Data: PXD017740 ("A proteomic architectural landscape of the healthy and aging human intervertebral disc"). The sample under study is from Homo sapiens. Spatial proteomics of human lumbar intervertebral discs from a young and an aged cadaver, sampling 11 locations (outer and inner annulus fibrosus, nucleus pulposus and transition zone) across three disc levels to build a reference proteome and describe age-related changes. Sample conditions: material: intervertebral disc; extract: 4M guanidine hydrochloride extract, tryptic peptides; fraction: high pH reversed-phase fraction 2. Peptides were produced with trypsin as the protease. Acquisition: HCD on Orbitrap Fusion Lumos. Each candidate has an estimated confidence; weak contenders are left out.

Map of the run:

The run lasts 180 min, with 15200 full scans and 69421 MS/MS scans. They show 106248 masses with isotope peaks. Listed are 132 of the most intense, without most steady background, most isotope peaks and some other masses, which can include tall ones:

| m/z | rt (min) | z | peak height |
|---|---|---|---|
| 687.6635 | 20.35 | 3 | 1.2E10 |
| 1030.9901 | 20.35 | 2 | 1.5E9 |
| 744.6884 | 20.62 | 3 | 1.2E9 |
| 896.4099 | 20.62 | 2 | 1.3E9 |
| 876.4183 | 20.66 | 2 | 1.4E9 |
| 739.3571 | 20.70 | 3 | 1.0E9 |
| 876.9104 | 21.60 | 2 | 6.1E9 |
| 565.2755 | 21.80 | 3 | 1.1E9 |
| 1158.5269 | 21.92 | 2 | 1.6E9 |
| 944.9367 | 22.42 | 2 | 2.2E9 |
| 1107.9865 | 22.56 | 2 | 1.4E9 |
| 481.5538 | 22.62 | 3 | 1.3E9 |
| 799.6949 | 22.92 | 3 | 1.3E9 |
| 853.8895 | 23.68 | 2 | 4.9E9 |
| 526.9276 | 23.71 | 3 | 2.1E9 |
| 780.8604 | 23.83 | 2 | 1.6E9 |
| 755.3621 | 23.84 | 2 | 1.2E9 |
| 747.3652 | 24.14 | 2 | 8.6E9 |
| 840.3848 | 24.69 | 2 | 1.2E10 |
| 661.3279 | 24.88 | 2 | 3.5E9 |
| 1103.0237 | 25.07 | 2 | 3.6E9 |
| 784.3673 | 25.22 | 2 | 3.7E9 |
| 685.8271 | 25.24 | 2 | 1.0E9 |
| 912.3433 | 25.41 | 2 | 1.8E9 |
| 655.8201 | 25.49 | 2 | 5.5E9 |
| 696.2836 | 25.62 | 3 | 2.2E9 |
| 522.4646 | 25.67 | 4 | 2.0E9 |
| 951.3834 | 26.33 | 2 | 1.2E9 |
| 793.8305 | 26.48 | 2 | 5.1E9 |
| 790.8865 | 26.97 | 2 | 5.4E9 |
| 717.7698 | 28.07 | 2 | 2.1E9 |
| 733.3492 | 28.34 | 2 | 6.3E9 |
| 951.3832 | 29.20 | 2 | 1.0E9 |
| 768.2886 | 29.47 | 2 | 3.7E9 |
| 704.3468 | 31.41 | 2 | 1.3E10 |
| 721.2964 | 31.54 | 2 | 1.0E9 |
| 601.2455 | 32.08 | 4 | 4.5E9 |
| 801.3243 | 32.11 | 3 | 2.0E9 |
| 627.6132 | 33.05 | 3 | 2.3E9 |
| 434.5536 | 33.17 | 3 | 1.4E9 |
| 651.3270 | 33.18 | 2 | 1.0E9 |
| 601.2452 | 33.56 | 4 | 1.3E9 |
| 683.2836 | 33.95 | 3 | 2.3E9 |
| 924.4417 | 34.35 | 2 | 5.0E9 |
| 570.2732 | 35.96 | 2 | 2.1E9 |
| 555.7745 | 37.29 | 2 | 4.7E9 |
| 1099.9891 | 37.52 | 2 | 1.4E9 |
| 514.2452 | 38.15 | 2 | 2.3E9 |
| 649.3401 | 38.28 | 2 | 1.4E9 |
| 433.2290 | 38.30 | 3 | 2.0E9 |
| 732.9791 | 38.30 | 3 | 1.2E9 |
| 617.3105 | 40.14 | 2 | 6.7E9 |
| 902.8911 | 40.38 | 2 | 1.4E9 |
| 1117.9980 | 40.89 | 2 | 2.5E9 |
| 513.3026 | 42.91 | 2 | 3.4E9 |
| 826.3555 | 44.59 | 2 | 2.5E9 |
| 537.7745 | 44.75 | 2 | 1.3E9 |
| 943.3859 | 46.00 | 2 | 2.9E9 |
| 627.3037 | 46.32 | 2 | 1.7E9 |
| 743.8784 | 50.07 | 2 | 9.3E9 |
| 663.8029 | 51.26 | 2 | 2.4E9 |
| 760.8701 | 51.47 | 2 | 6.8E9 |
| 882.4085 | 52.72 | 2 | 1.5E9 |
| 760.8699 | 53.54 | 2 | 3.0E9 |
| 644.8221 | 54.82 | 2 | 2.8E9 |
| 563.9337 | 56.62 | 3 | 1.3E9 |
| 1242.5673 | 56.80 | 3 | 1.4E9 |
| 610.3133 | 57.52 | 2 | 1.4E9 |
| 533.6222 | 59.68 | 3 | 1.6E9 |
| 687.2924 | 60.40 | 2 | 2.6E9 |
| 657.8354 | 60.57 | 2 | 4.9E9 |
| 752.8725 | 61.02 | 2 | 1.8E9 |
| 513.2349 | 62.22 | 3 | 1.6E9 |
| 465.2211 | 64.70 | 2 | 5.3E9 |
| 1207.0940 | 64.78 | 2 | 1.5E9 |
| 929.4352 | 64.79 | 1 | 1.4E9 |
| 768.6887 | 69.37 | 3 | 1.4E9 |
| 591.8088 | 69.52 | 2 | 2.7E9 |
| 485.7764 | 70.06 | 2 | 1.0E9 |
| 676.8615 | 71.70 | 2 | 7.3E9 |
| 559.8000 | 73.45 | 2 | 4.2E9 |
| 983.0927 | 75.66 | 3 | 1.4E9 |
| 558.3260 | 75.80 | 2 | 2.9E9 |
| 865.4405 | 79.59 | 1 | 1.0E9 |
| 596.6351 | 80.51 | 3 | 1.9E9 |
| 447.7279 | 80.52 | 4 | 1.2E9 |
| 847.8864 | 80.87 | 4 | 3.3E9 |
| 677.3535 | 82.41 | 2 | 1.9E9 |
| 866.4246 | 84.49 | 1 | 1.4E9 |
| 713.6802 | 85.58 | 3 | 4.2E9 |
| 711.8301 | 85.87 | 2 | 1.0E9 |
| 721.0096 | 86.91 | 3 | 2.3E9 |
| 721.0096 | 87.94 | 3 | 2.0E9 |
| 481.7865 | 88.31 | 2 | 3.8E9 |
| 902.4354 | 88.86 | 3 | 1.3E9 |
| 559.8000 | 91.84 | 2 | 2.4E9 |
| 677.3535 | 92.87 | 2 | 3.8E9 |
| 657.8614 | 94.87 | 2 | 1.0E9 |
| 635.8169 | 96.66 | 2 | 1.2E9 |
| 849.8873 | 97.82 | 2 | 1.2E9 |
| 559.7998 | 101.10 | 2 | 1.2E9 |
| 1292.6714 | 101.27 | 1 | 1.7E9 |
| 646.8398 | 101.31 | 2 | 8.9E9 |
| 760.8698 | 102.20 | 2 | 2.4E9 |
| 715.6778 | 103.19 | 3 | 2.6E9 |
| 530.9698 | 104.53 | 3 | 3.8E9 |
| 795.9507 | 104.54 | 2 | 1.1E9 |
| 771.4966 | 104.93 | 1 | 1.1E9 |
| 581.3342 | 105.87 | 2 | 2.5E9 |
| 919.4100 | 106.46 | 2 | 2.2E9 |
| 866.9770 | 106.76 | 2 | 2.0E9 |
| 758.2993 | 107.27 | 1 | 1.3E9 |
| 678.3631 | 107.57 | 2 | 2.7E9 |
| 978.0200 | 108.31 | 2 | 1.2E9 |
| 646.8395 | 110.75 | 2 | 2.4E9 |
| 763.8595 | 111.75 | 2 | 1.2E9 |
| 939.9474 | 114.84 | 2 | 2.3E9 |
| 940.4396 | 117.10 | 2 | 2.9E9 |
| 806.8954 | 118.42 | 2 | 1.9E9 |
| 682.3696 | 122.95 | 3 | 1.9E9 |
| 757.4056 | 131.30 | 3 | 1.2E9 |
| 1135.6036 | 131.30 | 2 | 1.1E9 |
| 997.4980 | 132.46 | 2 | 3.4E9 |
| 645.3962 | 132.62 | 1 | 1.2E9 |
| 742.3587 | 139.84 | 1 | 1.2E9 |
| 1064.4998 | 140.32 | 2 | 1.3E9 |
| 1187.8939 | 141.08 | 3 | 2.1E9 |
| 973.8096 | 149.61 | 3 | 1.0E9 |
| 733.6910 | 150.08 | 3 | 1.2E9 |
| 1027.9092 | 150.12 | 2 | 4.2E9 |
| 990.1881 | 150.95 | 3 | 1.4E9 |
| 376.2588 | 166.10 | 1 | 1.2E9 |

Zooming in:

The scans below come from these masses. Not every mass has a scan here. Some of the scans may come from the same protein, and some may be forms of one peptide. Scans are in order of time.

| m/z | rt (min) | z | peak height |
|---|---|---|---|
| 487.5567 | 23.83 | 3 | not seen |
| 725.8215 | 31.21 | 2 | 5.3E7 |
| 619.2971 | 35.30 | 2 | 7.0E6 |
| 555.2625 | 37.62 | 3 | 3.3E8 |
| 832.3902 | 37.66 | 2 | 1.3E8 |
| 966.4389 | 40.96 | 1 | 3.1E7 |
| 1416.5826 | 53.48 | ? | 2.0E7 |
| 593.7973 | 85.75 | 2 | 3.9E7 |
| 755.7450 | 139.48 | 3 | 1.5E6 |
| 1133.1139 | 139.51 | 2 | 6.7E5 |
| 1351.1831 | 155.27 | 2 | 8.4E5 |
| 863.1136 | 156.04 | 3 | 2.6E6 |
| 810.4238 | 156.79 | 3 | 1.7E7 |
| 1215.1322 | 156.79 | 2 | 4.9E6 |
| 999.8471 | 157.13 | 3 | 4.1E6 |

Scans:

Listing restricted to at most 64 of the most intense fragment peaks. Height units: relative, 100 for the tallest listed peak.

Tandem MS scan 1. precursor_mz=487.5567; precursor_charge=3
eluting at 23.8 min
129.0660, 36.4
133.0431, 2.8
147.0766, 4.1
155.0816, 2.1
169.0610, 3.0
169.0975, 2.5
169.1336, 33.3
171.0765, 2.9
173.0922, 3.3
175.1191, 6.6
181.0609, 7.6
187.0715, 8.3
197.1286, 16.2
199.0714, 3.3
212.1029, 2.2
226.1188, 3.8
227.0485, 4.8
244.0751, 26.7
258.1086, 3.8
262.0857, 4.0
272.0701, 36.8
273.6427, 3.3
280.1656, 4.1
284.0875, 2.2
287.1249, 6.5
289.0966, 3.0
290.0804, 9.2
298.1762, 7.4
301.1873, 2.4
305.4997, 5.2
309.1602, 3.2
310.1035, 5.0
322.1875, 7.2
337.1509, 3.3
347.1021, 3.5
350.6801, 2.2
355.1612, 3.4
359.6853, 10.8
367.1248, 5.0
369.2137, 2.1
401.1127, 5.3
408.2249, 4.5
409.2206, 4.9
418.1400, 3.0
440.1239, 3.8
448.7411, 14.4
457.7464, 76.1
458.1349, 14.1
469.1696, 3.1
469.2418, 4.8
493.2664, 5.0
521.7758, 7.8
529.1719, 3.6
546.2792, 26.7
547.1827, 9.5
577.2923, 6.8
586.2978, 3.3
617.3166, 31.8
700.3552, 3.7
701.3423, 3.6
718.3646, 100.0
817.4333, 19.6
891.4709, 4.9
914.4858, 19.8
Candidate peptides:
#1 EC[Carbamidomethyl]Q[Deamidated]GAPVTASHFR, 99%
Explained peaks: [(175.12, "y1"), (322.19, "y2"), (546.28, "y4"), (273.64, "y4²⁺"), (617.32, "y5"), (309.16, "y5²⁺"), (718.36, "y6"), (359.69, "y6²⁺"), (817.43, "y7"), (409.22, "y7²⁺"), (914.49, "y8"), (457.75, "y8²⁺"), (493.27, "y9²⁺"), (521.78, "y10²⁺"), (586.30, "y11²⁺"), (290.08, "b2"), (547.18, "b5"), (700.36, "y6-H2O"), (701.34, "y6-NH3"), (350.68, "y6-H2O²⁺"), (448.74, "y8-H2O²⁺"), (577.29, "y11-H2O²⁺"), (272.07, "b2-H2O"), (401.11, "b3-H2O"), (458.13, "b4-H2O"), (529.17, "b5-H2O"), (262.09, "a2"), (129.07, "int GA"), (155.08, "int TA-H2O"), (169.10, "int AP"), (169.13, "int PV-CO"), (173.09, "int TA"), (187.07, "int Q[Deamidated]G"), (197.13, "int PV"), (226.12, "int GAP"), (258.11, "int Q[Deamidated]GA"), (280.17, "int PVT-H2O"), (298.18, "int PVT"), (347.10, "int C[Carbamidomethyl]Q[Deamidated]G"), (355.16, "int Q[Deamidated]GAP"), (369.21, "int APVT"), (418.14, "int C[Carbamidomethyl]Q[Deamidated]GA"), (133.04, "imm C(cam)")]

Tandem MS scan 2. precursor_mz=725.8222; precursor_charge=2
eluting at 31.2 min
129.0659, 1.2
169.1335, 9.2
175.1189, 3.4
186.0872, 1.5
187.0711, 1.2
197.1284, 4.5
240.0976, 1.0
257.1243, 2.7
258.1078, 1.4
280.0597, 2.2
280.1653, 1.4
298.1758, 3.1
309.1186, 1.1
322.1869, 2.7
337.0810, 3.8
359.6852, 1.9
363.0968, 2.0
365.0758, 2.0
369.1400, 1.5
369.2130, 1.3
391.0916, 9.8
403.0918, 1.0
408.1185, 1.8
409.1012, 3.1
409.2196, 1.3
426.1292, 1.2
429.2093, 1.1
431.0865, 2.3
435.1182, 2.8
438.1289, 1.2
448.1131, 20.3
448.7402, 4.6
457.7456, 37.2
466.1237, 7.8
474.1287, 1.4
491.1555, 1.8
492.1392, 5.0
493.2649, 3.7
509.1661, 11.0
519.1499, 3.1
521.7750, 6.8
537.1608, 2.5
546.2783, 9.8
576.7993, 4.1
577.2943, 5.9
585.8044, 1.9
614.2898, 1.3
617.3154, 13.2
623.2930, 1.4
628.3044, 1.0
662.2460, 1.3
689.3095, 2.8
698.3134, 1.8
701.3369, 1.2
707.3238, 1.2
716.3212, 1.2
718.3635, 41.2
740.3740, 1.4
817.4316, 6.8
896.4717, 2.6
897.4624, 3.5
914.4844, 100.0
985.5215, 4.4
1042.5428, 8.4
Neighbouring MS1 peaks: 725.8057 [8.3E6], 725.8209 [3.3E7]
Relative to scan 1, the neutral mass is about 10.02 Da lighter. Shared peaks include that scan's y6, y6²⁺, y7, y7²⁺, y8, y8²⁺, y9²⁺ and y10²⁺. Moved by the same mass: that scan's b5 to 537.16.
Candidate peptides:
#1 EC[Trioxidation]QGAPVTASHFR, 90%
Explained peaks: [(175.12, "y1"), (322.19, "y2"), (546.28, "y4"), (617.32, "y5"), (718.36, "y6"), (359.69, "y6²⁺"), (817.43, "y7"), (409.22, "y7²⁺"), (914.48, "y8"), (457.75, "y8²⁺"), (985.52, "y9"), (493.26, "y9²⁺"), (1042.54, "y10"), (521.78, "y10²⁺"), (585.80, "y11²⁺"), (409.10, "b3"), (466.12, "b4"), (537.16, "b5"), (701.34, "y6-NH3"), (896.47, "y8-H2O"), (897.46, "y8-NH3"), (448.74, "y8-H2O²⁺"), (576.80, "y11-H2O²⁺"), (577.29, "y11-NH3²⁺"), (391.09, "b3-H2O"), (448.11, "b4-H2O"), (519.15, "b5-H2O"), (438.13, "a4"), (509.17, "a5"), (129.07, "int GA"), (169.13, "int PV-CO"), (186.09, "int QG"), (197.13, "int PV"), (257.12, "int QGA"), (280.06, "int C[Trioxidation]Q"), (280.17, "int PVT-H2O"), (298.18, "int PVT"), (337.08, "int C[Trioxidation]QG"), (369.21, "int APVT"), (408.12, "int C[Trioxidation]QGA")]

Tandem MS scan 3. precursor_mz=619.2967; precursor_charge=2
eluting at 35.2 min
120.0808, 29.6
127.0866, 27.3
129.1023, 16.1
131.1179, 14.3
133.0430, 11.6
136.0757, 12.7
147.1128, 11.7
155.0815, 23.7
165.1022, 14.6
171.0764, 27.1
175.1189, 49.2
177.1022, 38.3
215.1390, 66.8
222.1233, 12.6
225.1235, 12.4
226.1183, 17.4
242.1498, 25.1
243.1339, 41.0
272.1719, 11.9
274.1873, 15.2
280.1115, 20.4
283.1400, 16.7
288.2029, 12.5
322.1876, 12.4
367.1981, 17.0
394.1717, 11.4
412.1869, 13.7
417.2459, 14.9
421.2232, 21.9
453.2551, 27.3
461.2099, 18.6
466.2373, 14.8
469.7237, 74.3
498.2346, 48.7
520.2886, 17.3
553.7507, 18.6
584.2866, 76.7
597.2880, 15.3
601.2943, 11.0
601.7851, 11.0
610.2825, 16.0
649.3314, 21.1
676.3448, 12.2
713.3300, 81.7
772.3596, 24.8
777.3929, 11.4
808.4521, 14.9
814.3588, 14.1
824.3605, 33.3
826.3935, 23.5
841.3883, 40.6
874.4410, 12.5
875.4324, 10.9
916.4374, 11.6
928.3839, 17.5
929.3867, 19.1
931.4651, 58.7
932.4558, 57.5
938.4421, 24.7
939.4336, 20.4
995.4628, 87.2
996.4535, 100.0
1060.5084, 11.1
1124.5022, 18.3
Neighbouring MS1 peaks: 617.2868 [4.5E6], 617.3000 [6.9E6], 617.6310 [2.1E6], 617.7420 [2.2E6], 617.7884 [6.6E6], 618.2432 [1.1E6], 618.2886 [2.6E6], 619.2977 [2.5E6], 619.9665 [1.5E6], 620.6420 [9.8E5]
Candidate peptides:
#1 IQ[Deamidated]GPQEYM[Oxidation]VR, 99%
Explained peaks: [(175.12, "y1"), (274.19, "y2"), (421.22, "y3"), (584.29, "y4"), (713.33, "y5"), (841.39, "y6"), (938.44, "y7"), (469.72, "y7²⁺"), (995.46, "y8"), (498.23, "y8²⁺"), (1124.50, "y9"), (243.13, "b2"), (520.29, "y4-CH4SO"), (649.33, "y5-CH4SO"), (777.39, "y6-CH4SO"), (824.36, "y6-NH3"), (874.44, "y7-CH4SO"), (461.21, "y7-NH3²⁺"), (931.47, "y8-CH4SO"), (466.24, "y8-CH4SO²⁺"), (1060.51, "y9-CH4SO"), (553.75, "y9-H2O²⁺"), (225.12, "b2-H2O"), (215.14, "a2"), (127.09, "int GP-CO"), (155.08, "int GP"), (226.12, "int PQ"), (283.14, "int GPQ"), (136.08, "imm Y")]

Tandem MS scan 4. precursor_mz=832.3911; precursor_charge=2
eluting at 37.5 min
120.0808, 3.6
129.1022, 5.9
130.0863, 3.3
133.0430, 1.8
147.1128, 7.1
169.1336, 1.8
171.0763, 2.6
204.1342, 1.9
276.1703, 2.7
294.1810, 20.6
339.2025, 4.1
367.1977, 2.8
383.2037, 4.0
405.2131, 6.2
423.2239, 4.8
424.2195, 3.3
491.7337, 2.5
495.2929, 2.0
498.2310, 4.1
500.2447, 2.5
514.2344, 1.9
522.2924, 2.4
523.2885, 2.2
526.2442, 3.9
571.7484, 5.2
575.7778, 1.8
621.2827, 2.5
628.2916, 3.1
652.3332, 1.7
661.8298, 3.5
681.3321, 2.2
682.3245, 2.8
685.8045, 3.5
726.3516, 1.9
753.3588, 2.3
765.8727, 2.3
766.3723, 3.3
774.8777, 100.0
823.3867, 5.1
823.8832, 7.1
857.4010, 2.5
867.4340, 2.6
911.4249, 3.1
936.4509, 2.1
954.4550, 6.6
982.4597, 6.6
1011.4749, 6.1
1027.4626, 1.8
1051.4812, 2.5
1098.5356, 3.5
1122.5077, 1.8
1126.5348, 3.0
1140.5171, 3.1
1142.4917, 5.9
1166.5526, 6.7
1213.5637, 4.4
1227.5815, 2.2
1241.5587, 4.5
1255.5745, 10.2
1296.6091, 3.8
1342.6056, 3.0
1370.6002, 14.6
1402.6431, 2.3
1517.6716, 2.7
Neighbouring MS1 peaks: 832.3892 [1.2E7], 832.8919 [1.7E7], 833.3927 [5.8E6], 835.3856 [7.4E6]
Candidate peptides:
#1 DPERPGTSAAC[Carbamidomethyl]VEFK, 99%
Explained peaks: [(147.11, "y1"), (294.18, "y2"), (423.22, "y3"), (522.29, "y4"), (682.32, "y5"), (1166.55, "y11"), (661.83, "y12²⁺"), (726.35, "y13²⁺"), (774.88, "y14²⁺"), (498.23, "b4"), (753.36, "b7"), (911.42, "b9"), (982.46, "b10"), (491.73, "b10²⁺"), (1142.49, "b11"), (571.75, "b11²⁺"), (1241.56, "b12"), (621.28, "b12²⁺"), (1370.60, "b13"), (685.80, "b13²⁺"), (1517.67, "b14"), (129.10, "y1-H2O"), (130.09, "y1-NH3"), (276.17, "y2-H2O"), (405.21, "y3-H2O"), (1051.48, "y10-H2O"), (526.24, "y10-H2O²⁺"), (765.87, "y14-H2O²⁺"), (1213.56, "a12"), (1342.61, "a13"), (823.39, "precursor-H2O²⁺"), (823.88, "precursor-NH3²⁺"), (383.20, "int PER"), (120.08, "imm F"), (133.04, "imm C(cam)"), (766.37, "y14-H2O²⁺ M+1")]

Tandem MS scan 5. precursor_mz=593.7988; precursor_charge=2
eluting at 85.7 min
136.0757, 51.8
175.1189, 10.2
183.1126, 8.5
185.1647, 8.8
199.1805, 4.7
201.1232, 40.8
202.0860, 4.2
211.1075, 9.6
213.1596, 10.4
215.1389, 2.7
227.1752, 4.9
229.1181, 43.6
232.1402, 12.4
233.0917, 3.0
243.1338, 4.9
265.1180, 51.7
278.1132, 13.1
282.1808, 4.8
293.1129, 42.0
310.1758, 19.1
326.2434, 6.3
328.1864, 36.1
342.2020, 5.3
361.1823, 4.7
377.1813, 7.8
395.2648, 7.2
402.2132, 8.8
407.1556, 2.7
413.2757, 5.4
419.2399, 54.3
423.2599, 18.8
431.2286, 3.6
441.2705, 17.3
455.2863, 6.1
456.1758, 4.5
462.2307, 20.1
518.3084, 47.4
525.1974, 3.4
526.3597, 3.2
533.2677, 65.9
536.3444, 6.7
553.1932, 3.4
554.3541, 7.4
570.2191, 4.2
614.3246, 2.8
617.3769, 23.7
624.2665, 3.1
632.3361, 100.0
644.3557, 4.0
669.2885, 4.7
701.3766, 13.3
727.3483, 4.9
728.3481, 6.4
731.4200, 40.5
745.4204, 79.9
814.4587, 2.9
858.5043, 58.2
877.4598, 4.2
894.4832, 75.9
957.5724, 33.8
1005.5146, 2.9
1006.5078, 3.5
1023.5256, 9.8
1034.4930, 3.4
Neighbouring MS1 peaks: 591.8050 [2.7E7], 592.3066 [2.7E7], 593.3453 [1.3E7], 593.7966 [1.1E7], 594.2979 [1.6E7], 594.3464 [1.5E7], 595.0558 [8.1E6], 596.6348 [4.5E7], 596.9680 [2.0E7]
Candidate peptides:
#1 YEYNVVPFR, 99%
Explained peaks: [(175.12, "y1"), (419.24, "y3"), (518.31, "y4"), (617.38, "y5"), (731.42, "y6"), (894.48, "y7"), (1023.53, "y8"), (293.11, "b2"), (456.18, "b3"), (570.22, "b4"), (669.29, "b5"), (402.21, "y3-NH3"), (877.46, "y7-NH3"), (1005.51, "y8-H2O"), (1006.51, "y8-NH3"), (553.19, "b4-NH3"), (265.12, "a2"), (377.18, "int YNV"), (407.16, "int EYN"), (136.08, "imm Y")]
Apparently also in the isolation window: EVVLLVATEGR [z=2] - b2 229.12, y2 232.14, b3 328.19, y3 361.18, b4 441.27, y4 462.23, y5 533.27, b5 554.35, y6 632.34, y7 745.42, y8 858.50, y9 957.57

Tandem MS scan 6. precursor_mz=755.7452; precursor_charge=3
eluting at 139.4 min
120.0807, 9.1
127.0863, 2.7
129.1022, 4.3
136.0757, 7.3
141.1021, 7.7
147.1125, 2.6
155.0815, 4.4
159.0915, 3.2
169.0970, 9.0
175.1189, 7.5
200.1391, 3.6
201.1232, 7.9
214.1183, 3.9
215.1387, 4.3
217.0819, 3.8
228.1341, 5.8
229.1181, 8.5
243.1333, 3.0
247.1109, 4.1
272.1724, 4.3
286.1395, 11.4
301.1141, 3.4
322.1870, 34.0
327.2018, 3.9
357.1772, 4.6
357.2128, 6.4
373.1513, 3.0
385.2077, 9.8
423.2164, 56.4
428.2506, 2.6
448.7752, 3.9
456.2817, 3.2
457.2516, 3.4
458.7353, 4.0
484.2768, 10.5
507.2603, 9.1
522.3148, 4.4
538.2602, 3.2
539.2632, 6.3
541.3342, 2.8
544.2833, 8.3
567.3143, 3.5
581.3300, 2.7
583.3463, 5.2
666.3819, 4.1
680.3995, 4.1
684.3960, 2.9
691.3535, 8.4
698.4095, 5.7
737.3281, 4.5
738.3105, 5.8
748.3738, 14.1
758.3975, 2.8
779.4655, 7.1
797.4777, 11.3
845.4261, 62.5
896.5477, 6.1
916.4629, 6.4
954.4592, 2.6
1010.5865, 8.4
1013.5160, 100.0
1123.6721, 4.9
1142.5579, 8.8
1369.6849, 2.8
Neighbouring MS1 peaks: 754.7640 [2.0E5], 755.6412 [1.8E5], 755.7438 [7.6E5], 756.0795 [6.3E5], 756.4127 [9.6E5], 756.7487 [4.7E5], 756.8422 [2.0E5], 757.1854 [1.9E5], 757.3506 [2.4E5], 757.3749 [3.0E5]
Candidate peptides:
#1 VEGVVVTLVNLEPAPGFSANPR, 99%
Explained peaks: [(175.12, "y1"), (272.17, "y2"), (457.25, "y4"), (544.28, "y5"), (691.35, "y6"), (748.37, "y7"), (845.43, "y8"), (423.22, "y8²⁺"), (916.46, "y9"), (458.74, "y9²⁺"), (1013.52, "y10"), (507.26, "y10²⁺"), (1142.56, "y11"), (1369.68, "y13"), (229.12, "b2"), (286.14, "b3"), (385.21, "b4"), (484.28, "b5"), (583.35, "b6"), (684.40, "b7"), (797.48, "b8"), (896.55, "b9"), (1010.59, "b10"), (1123.67, "b11"), (666.38, "b7-H2O"), (779.47, "b8-H2O"), (201.12, "a2"), (357.21, "a4"), (456.28, "a5"), (127.09, "int PG-CO"), (141.10, "int PA-CO"), (155.08, "int PG"), (169.10, "int PA"), (200.14, "int NL-CO"), (214.12, "int VN"), (215.14, "int TL"), (228.13, "int NL"), (243.13, "int LE"), (327.20, "int LVN"), (357.18, "int NLE"), (428.25, "int TLVN"), (120.08, "imm F")]

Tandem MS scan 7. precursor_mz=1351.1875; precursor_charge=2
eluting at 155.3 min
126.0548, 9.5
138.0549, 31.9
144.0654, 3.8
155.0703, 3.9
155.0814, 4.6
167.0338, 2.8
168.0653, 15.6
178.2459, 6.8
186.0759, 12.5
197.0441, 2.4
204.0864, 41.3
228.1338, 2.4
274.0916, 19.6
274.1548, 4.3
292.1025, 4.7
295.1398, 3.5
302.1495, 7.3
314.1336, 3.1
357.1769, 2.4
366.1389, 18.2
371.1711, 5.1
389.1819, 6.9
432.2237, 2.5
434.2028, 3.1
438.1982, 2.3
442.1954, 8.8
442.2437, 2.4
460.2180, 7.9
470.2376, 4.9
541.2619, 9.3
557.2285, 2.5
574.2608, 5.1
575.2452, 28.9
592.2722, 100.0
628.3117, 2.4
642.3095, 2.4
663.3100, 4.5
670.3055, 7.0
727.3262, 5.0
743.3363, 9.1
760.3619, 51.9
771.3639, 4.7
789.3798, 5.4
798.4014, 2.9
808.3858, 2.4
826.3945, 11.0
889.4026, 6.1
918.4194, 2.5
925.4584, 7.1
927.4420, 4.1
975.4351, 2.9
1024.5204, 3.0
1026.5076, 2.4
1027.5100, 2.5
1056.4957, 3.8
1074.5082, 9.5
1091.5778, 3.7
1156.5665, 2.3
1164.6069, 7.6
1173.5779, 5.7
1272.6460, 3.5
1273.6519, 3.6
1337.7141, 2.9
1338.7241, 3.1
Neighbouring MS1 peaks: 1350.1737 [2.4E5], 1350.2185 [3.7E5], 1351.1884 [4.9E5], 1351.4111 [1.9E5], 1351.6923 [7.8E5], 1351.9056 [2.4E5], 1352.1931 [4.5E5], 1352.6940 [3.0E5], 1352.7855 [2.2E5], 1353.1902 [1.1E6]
Candidate peptides:
#1 FTPSEQVEGVVVTLVNLEPAPGFSAN, 90%
Explained peaks: [(438.20, "y4"), (592.27, "y6"), (663.31, "y7"), (760.36, "y8"), (889.40, "y9"), (789.38, "b7"), (918.42, "b8"), (975.44, "b9"), (1074.51, "b10"), (1173.58, "b11"), (1272.65, "b12"), (574.26, "y6-H2O"), (575.25, "y6-NH3"), (743.34, "y8-NH3"), (771.36, "b7-H2O"), (1056.50, "b10-H2O"), (155.08, "int PG"), (228.13, "int QV"), (302.15, "int PGF"), (314.13, "int PSE"), (357.18, "int EQV"), (389.18, "int PGFS"), (442.20, "int PSEQ"), (460.22, "int PGFSA"), (470.24, "int PAPGF"), (541.26, "int PSEQV"), (670.31, "int PSEQVE"), (1273.65, "b12 M+1")]

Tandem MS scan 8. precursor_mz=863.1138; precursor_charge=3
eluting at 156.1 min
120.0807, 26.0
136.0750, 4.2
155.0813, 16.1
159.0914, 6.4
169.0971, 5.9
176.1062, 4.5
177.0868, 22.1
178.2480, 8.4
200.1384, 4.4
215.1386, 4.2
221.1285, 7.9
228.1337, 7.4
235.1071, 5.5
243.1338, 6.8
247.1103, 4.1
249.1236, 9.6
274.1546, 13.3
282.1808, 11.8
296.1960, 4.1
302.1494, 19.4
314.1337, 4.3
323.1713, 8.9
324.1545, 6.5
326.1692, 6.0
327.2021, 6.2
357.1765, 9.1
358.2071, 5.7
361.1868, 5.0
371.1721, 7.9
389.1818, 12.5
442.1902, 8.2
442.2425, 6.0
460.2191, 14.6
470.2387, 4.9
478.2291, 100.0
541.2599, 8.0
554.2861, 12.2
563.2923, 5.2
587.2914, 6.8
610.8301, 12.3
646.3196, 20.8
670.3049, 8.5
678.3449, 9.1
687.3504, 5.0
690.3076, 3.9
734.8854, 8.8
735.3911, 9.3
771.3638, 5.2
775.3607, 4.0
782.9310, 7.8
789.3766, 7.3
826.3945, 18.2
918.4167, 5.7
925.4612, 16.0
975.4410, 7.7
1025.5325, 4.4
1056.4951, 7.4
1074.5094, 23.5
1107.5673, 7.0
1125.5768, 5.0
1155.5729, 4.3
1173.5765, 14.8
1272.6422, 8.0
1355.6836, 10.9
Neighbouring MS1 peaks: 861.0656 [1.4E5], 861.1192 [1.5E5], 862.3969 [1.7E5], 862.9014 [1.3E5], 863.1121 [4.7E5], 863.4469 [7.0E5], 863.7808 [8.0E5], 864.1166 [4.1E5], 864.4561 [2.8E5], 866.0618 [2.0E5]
Compared with scan 7, this peptide measures about 114.04 Da lighter. Shared peaks include scan 7's b7, b8, b9, b10, b11 and b12. Moved by the same mass: that scan's y4 to 324.15 (y3 here), y6 to 478.23 (y5 here), y8 to 646.32 (y7 here), y9 to 775.36 (y8 here).
Candidate peptides:
#1 FTPSEQVEGVVVTLVNLEPAPGFSA, 99%
Explained peaks: [(177.09, "y2"), (324.15, "y3"), (478.23, "y5"), (646.32, "y7"), (775.36, "y8"), (249.12, "b2"), (690.31, "b6"), (789.38, "b7"), (918.42, "b8"), (975.44, "b9"), (1074.51, "b10"), (1173.58, "b11"), (1272.64, "b12"), (460.22, "y5-H2O"), (771.36, "b7-H2O"), (1056.50, "b10-H2O"), (1155.57, "b11-H2O"), (1355.68, "b13-H2O"), (221.13, "a2"), (155.08, "int PG"), (169.10, "int PA"), (200.14, "int QV-CO"), (215.14, "int TL"), (228.13, "int QV"), (235.11, "int FS"), (243.13, "int LE"), (302.15, "int PGF"), (314.13, "int PSE"), (323.17, "int PAPG"), (327.20, "int LVN"), (357.18, "int EQV"), (389.18, "int PGFS"), (442.19, "int PSEQ"), (470.24, "int PAPGF"), (541.26, "int PSEQV"), (670.30, "int PSEQVE"), (120.08, "imm F")]

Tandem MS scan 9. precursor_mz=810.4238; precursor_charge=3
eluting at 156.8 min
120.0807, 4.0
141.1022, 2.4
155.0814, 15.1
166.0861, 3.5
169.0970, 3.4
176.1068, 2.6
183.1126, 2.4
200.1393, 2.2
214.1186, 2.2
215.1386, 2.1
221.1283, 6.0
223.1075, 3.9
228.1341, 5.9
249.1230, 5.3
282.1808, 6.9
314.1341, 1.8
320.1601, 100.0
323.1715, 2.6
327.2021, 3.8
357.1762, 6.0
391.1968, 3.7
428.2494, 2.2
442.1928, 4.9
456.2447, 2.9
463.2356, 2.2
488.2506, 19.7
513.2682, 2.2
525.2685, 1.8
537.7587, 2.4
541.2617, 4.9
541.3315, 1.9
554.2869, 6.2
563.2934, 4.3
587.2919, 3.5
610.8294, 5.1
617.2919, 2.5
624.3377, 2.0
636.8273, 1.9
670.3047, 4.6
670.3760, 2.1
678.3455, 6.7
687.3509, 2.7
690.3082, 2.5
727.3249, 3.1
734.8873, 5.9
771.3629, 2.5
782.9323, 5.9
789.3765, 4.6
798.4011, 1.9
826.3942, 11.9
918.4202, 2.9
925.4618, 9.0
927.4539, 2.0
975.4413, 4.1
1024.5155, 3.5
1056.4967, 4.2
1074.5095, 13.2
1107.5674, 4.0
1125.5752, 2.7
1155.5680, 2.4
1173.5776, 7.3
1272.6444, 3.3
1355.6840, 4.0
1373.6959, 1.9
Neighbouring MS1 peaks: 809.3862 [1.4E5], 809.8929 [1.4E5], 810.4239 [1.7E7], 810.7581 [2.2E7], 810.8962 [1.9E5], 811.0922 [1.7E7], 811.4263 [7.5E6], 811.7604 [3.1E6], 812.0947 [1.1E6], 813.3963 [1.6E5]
Against scan 8, the neutral mass is about 158.07 Da lighter. The peaks in common include that scan's b2, b6, b7, b8, b9, b10, b11 and b12. Shifted by that mass: scan 8's y3 to 166.09 (y1 here), y5 to 320.16 (y3 here), y7 to 488.25 (y5 here), y8 to 617.29 (y6 here).
Candidate peptides:
#1 FTPSEQVEGVVVTLVNLEPAPGF, 99%
Explained peaks: [(166.09, "y1"), (223.11, "y2"), (320.16, "y3"), (391.20, "y4"), (488.25, "y5"), (617.29, "y6"), (249.12, "b2"), (690.31, "b6"), (789.38, "b7"), (918.42, "b8"), (975.44, "b9"), (1074.51, "b10"), (1173.58, "b11"), (1272.64, "b12"), (1373.70, "b13"), (771.36, "b7-H2O"), (1056.50, "b10-H2O"), (1155.57, "b11-H2O"), (1355.68, "b13-H2O"), (221.13, "a2"), (141.10, "int PA-CO"), (155.08, "int PG"), (169.10, "int PA"), (200.14, "int QV-CO"), (214.12, "int VN"), (215.14, "int TL"), (228.13, "int QV"), (314.13, "int PSE"), (323.17, "int PAPG"), (327.20, "int LVN"), (357.18, "int EQV"), (428.25, "int TLVN"), (442.19, "int PSEQ"), (456.24, "int VNLE"), (541.26, "int PSEQV"), (670.30, "int PSEQVE"), (120.08, "imm F")]

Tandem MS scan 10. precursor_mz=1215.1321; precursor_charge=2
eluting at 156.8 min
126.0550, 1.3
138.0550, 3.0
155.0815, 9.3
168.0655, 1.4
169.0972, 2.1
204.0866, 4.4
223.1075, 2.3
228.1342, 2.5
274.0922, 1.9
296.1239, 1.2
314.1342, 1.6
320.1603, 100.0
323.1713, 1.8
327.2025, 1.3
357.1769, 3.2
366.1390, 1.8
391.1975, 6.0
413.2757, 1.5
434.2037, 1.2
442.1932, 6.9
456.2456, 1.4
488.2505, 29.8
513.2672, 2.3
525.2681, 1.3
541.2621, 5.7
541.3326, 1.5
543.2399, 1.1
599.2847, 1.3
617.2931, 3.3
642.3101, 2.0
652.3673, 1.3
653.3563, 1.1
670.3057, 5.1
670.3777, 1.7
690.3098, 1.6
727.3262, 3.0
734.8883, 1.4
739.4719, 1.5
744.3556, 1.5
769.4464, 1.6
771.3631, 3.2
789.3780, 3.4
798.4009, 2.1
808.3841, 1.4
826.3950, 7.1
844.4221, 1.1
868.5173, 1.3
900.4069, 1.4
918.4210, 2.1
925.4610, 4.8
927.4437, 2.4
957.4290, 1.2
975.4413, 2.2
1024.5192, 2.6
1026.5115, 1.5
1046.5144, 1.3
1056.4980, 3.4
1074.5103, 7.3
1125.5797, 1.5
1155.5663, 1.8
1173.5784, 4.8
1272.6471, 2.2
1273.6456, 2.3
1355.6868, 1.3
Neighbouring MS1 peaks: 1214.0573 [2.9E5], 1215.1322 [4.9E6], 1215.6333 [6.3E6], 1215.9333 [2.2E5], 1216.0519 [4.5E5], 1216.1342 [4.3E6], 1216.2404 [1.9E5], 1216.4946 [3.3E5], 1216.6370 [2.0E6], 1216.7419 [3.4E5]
The same neutral mass as scan 9, at another charge and at about the same time. Shared peaks include scan 9's b10, b11, b12, y2, y3, y4, y5 and y6.
Candidate peptides:
#1 FTPSEQVEGVVVTLVNLEPAPGF, 99%
Explained peaks: [(223.11, "y2"), (320.16, "y3"), (391.20, "y4"), (488.25, "y5"), (617.29, "y6"), (844.42, "y8"), (690.31, "b6"), (789.38, "b7"), (918.42, "b8"), (975.44, "b9"), (1074.51, "b10"), (1173.58, "b11"), (1272.65, "b12"), (599.28, "y6-H2O"), (771.36, "b7-H2O"), (900.41, "b8-H2O"), (957.43, "b9-H2O"), (1056.50, "b10-H2O"), (1155.57, "b11-H2O"), (1355.69, "b13-H2O"), (1046.51, "a10"), (155.08, "int PG"), (169.10, "int PA"), (228.13, "int QV"), (296.12, "int PSE-H2O"), (314.13, "int PSE"), (323.17, "int PAPG"), (327.20, "int LVN"), (357.18, "int EQV"), (413.28, "int VVTL"), (442.19, "int PSEQ"), (456.25, "int VNLE"), (541.26, "int PSEQV"), (670.31, "int PSEQVE"), (1273.65, "b12 M+1")]

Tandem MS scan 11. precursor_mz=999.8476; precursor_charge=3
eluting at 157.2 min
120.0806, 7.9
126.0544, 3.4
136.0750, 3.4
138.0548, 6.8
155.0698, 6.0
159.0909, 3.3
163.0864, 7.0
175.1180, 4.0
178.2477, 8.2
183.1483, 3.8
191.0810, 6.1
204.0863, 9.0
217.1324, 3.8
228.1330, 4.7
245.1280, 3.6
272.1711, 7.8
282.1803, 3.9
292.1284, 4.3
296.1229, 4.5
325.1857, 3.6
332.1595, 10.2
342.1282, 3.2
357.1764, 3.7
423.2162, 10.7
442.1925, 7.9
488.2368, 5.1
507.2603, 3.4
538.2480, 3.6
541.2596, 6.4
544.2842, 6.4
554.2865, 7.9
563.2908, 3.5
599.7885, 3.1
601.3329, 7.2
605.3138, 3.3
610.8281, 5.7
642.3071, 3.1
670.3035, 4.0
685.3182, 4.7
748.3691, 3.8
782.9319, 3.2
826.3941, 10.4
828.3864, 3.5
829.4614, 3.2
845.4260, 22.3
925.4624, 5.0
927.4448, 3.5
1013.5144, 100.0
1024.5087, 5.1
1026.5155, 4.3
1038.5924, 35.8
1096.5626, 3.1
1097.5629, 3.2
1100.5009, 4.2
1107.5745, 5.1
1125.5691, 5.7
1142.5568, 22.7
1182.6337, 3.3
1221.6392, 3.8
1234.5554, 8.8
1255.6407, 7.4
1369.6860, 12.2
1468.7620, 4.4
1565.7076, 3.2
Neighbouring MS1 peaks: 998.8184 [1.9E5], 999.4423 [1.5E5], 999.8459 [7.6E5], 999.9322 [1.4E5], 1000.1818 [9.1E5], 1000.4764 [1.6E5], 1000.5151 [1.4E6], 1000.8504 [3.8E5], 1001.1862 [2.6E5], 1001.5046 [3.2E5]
Candidate peptides:
#1 [Carbamyl]-FTPSEQVEGVVVTLVNLEPAPGFSANPR, 40%
Explained peaks: [(175.12, "y1"), (272.17, "y2"), (544.28, "y5"), (748.37, "y7"), (845.43, "y8"), (423.22, "y8²⁺"), (1013.51, "y10"), (507.26, "y10²⁺"), (1142.56, "y11"), (1255.64, "y12"), (1369.69, "y13"), (1468.76, "y14"), (191.08, "b1"), (292.13, "b2"), (163.09, "a1"), (228.13, "int QV"), (357.18, "int EQV"), (442.19, "int PSEQ"), (541.26, "int PSEQV"), (670.30, "int PSEQVE"), (120.08, "imm F")]

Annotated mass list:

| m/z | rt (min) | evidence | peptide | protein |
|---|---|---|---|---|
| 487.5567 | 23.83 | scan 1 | EC[Carbamidomethyl]Q[Deamidated]GAPVTASHFR | CILP2 |
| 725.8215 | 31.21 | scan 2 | EC[Trioxidation]QGAPVTASHFR | CILP2 |
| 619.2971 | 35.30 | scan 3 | IQ[Deamidated]GPQEYM[Oxidation]VR | CILP2 |
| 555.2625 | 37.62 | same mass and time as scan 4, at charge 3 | DPERPGTSAAC[Carbamidomethyl]VEFK | CILP2 |
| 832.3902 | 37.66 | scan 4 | DPERPGTSAAC[Carbamidomethyl]VEFK | CILP2 |
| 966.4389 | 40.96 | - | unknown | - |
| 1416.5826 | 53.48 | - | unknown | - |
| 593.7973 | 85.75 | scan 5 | YEYNVVPFR | CILP2 |
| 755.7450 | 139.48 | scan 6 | VEGVVVTLVNLEPAPGFSANPR | CILP2 |
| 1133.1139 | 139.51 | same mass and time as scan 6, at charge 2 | VEGVVVTLVNLEPAPGFSANPR | CILP2 |
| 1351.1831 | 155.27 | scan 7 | FTPSEQVEGVVVTLVNLEPAPGFSAN | CILP2 |
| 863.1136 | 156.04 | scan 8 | FTPSEQVEGVVVTLVNLEPAPGFSA | CILP2 |
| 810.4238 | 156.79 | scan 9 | FTPSEQVEGVVVTLVNLEPAPGF | CILP2 |
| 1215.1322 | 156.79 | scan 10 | FTPSEQVEGVVVTLVNLEPAPGF | CILP2 |
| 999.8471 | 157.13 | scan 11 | [Carbamyl]-FTPSEQVEGVVVTLVNLEPAPGFSANPR (only a guess) | CILP2, if the peptide is right |

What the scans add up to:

- Scans 1, 2, 3, 4, 5, 6, 7, 8, 9 and 10: 8 peptides of Cartilage intermediate layer protein 2 (CILP2, Q8IUL8). These scans cover residues 749-776, 886-898, 907-915, 945-954 and 980-994 of its 1156 residues. Scan 11 may belong here too.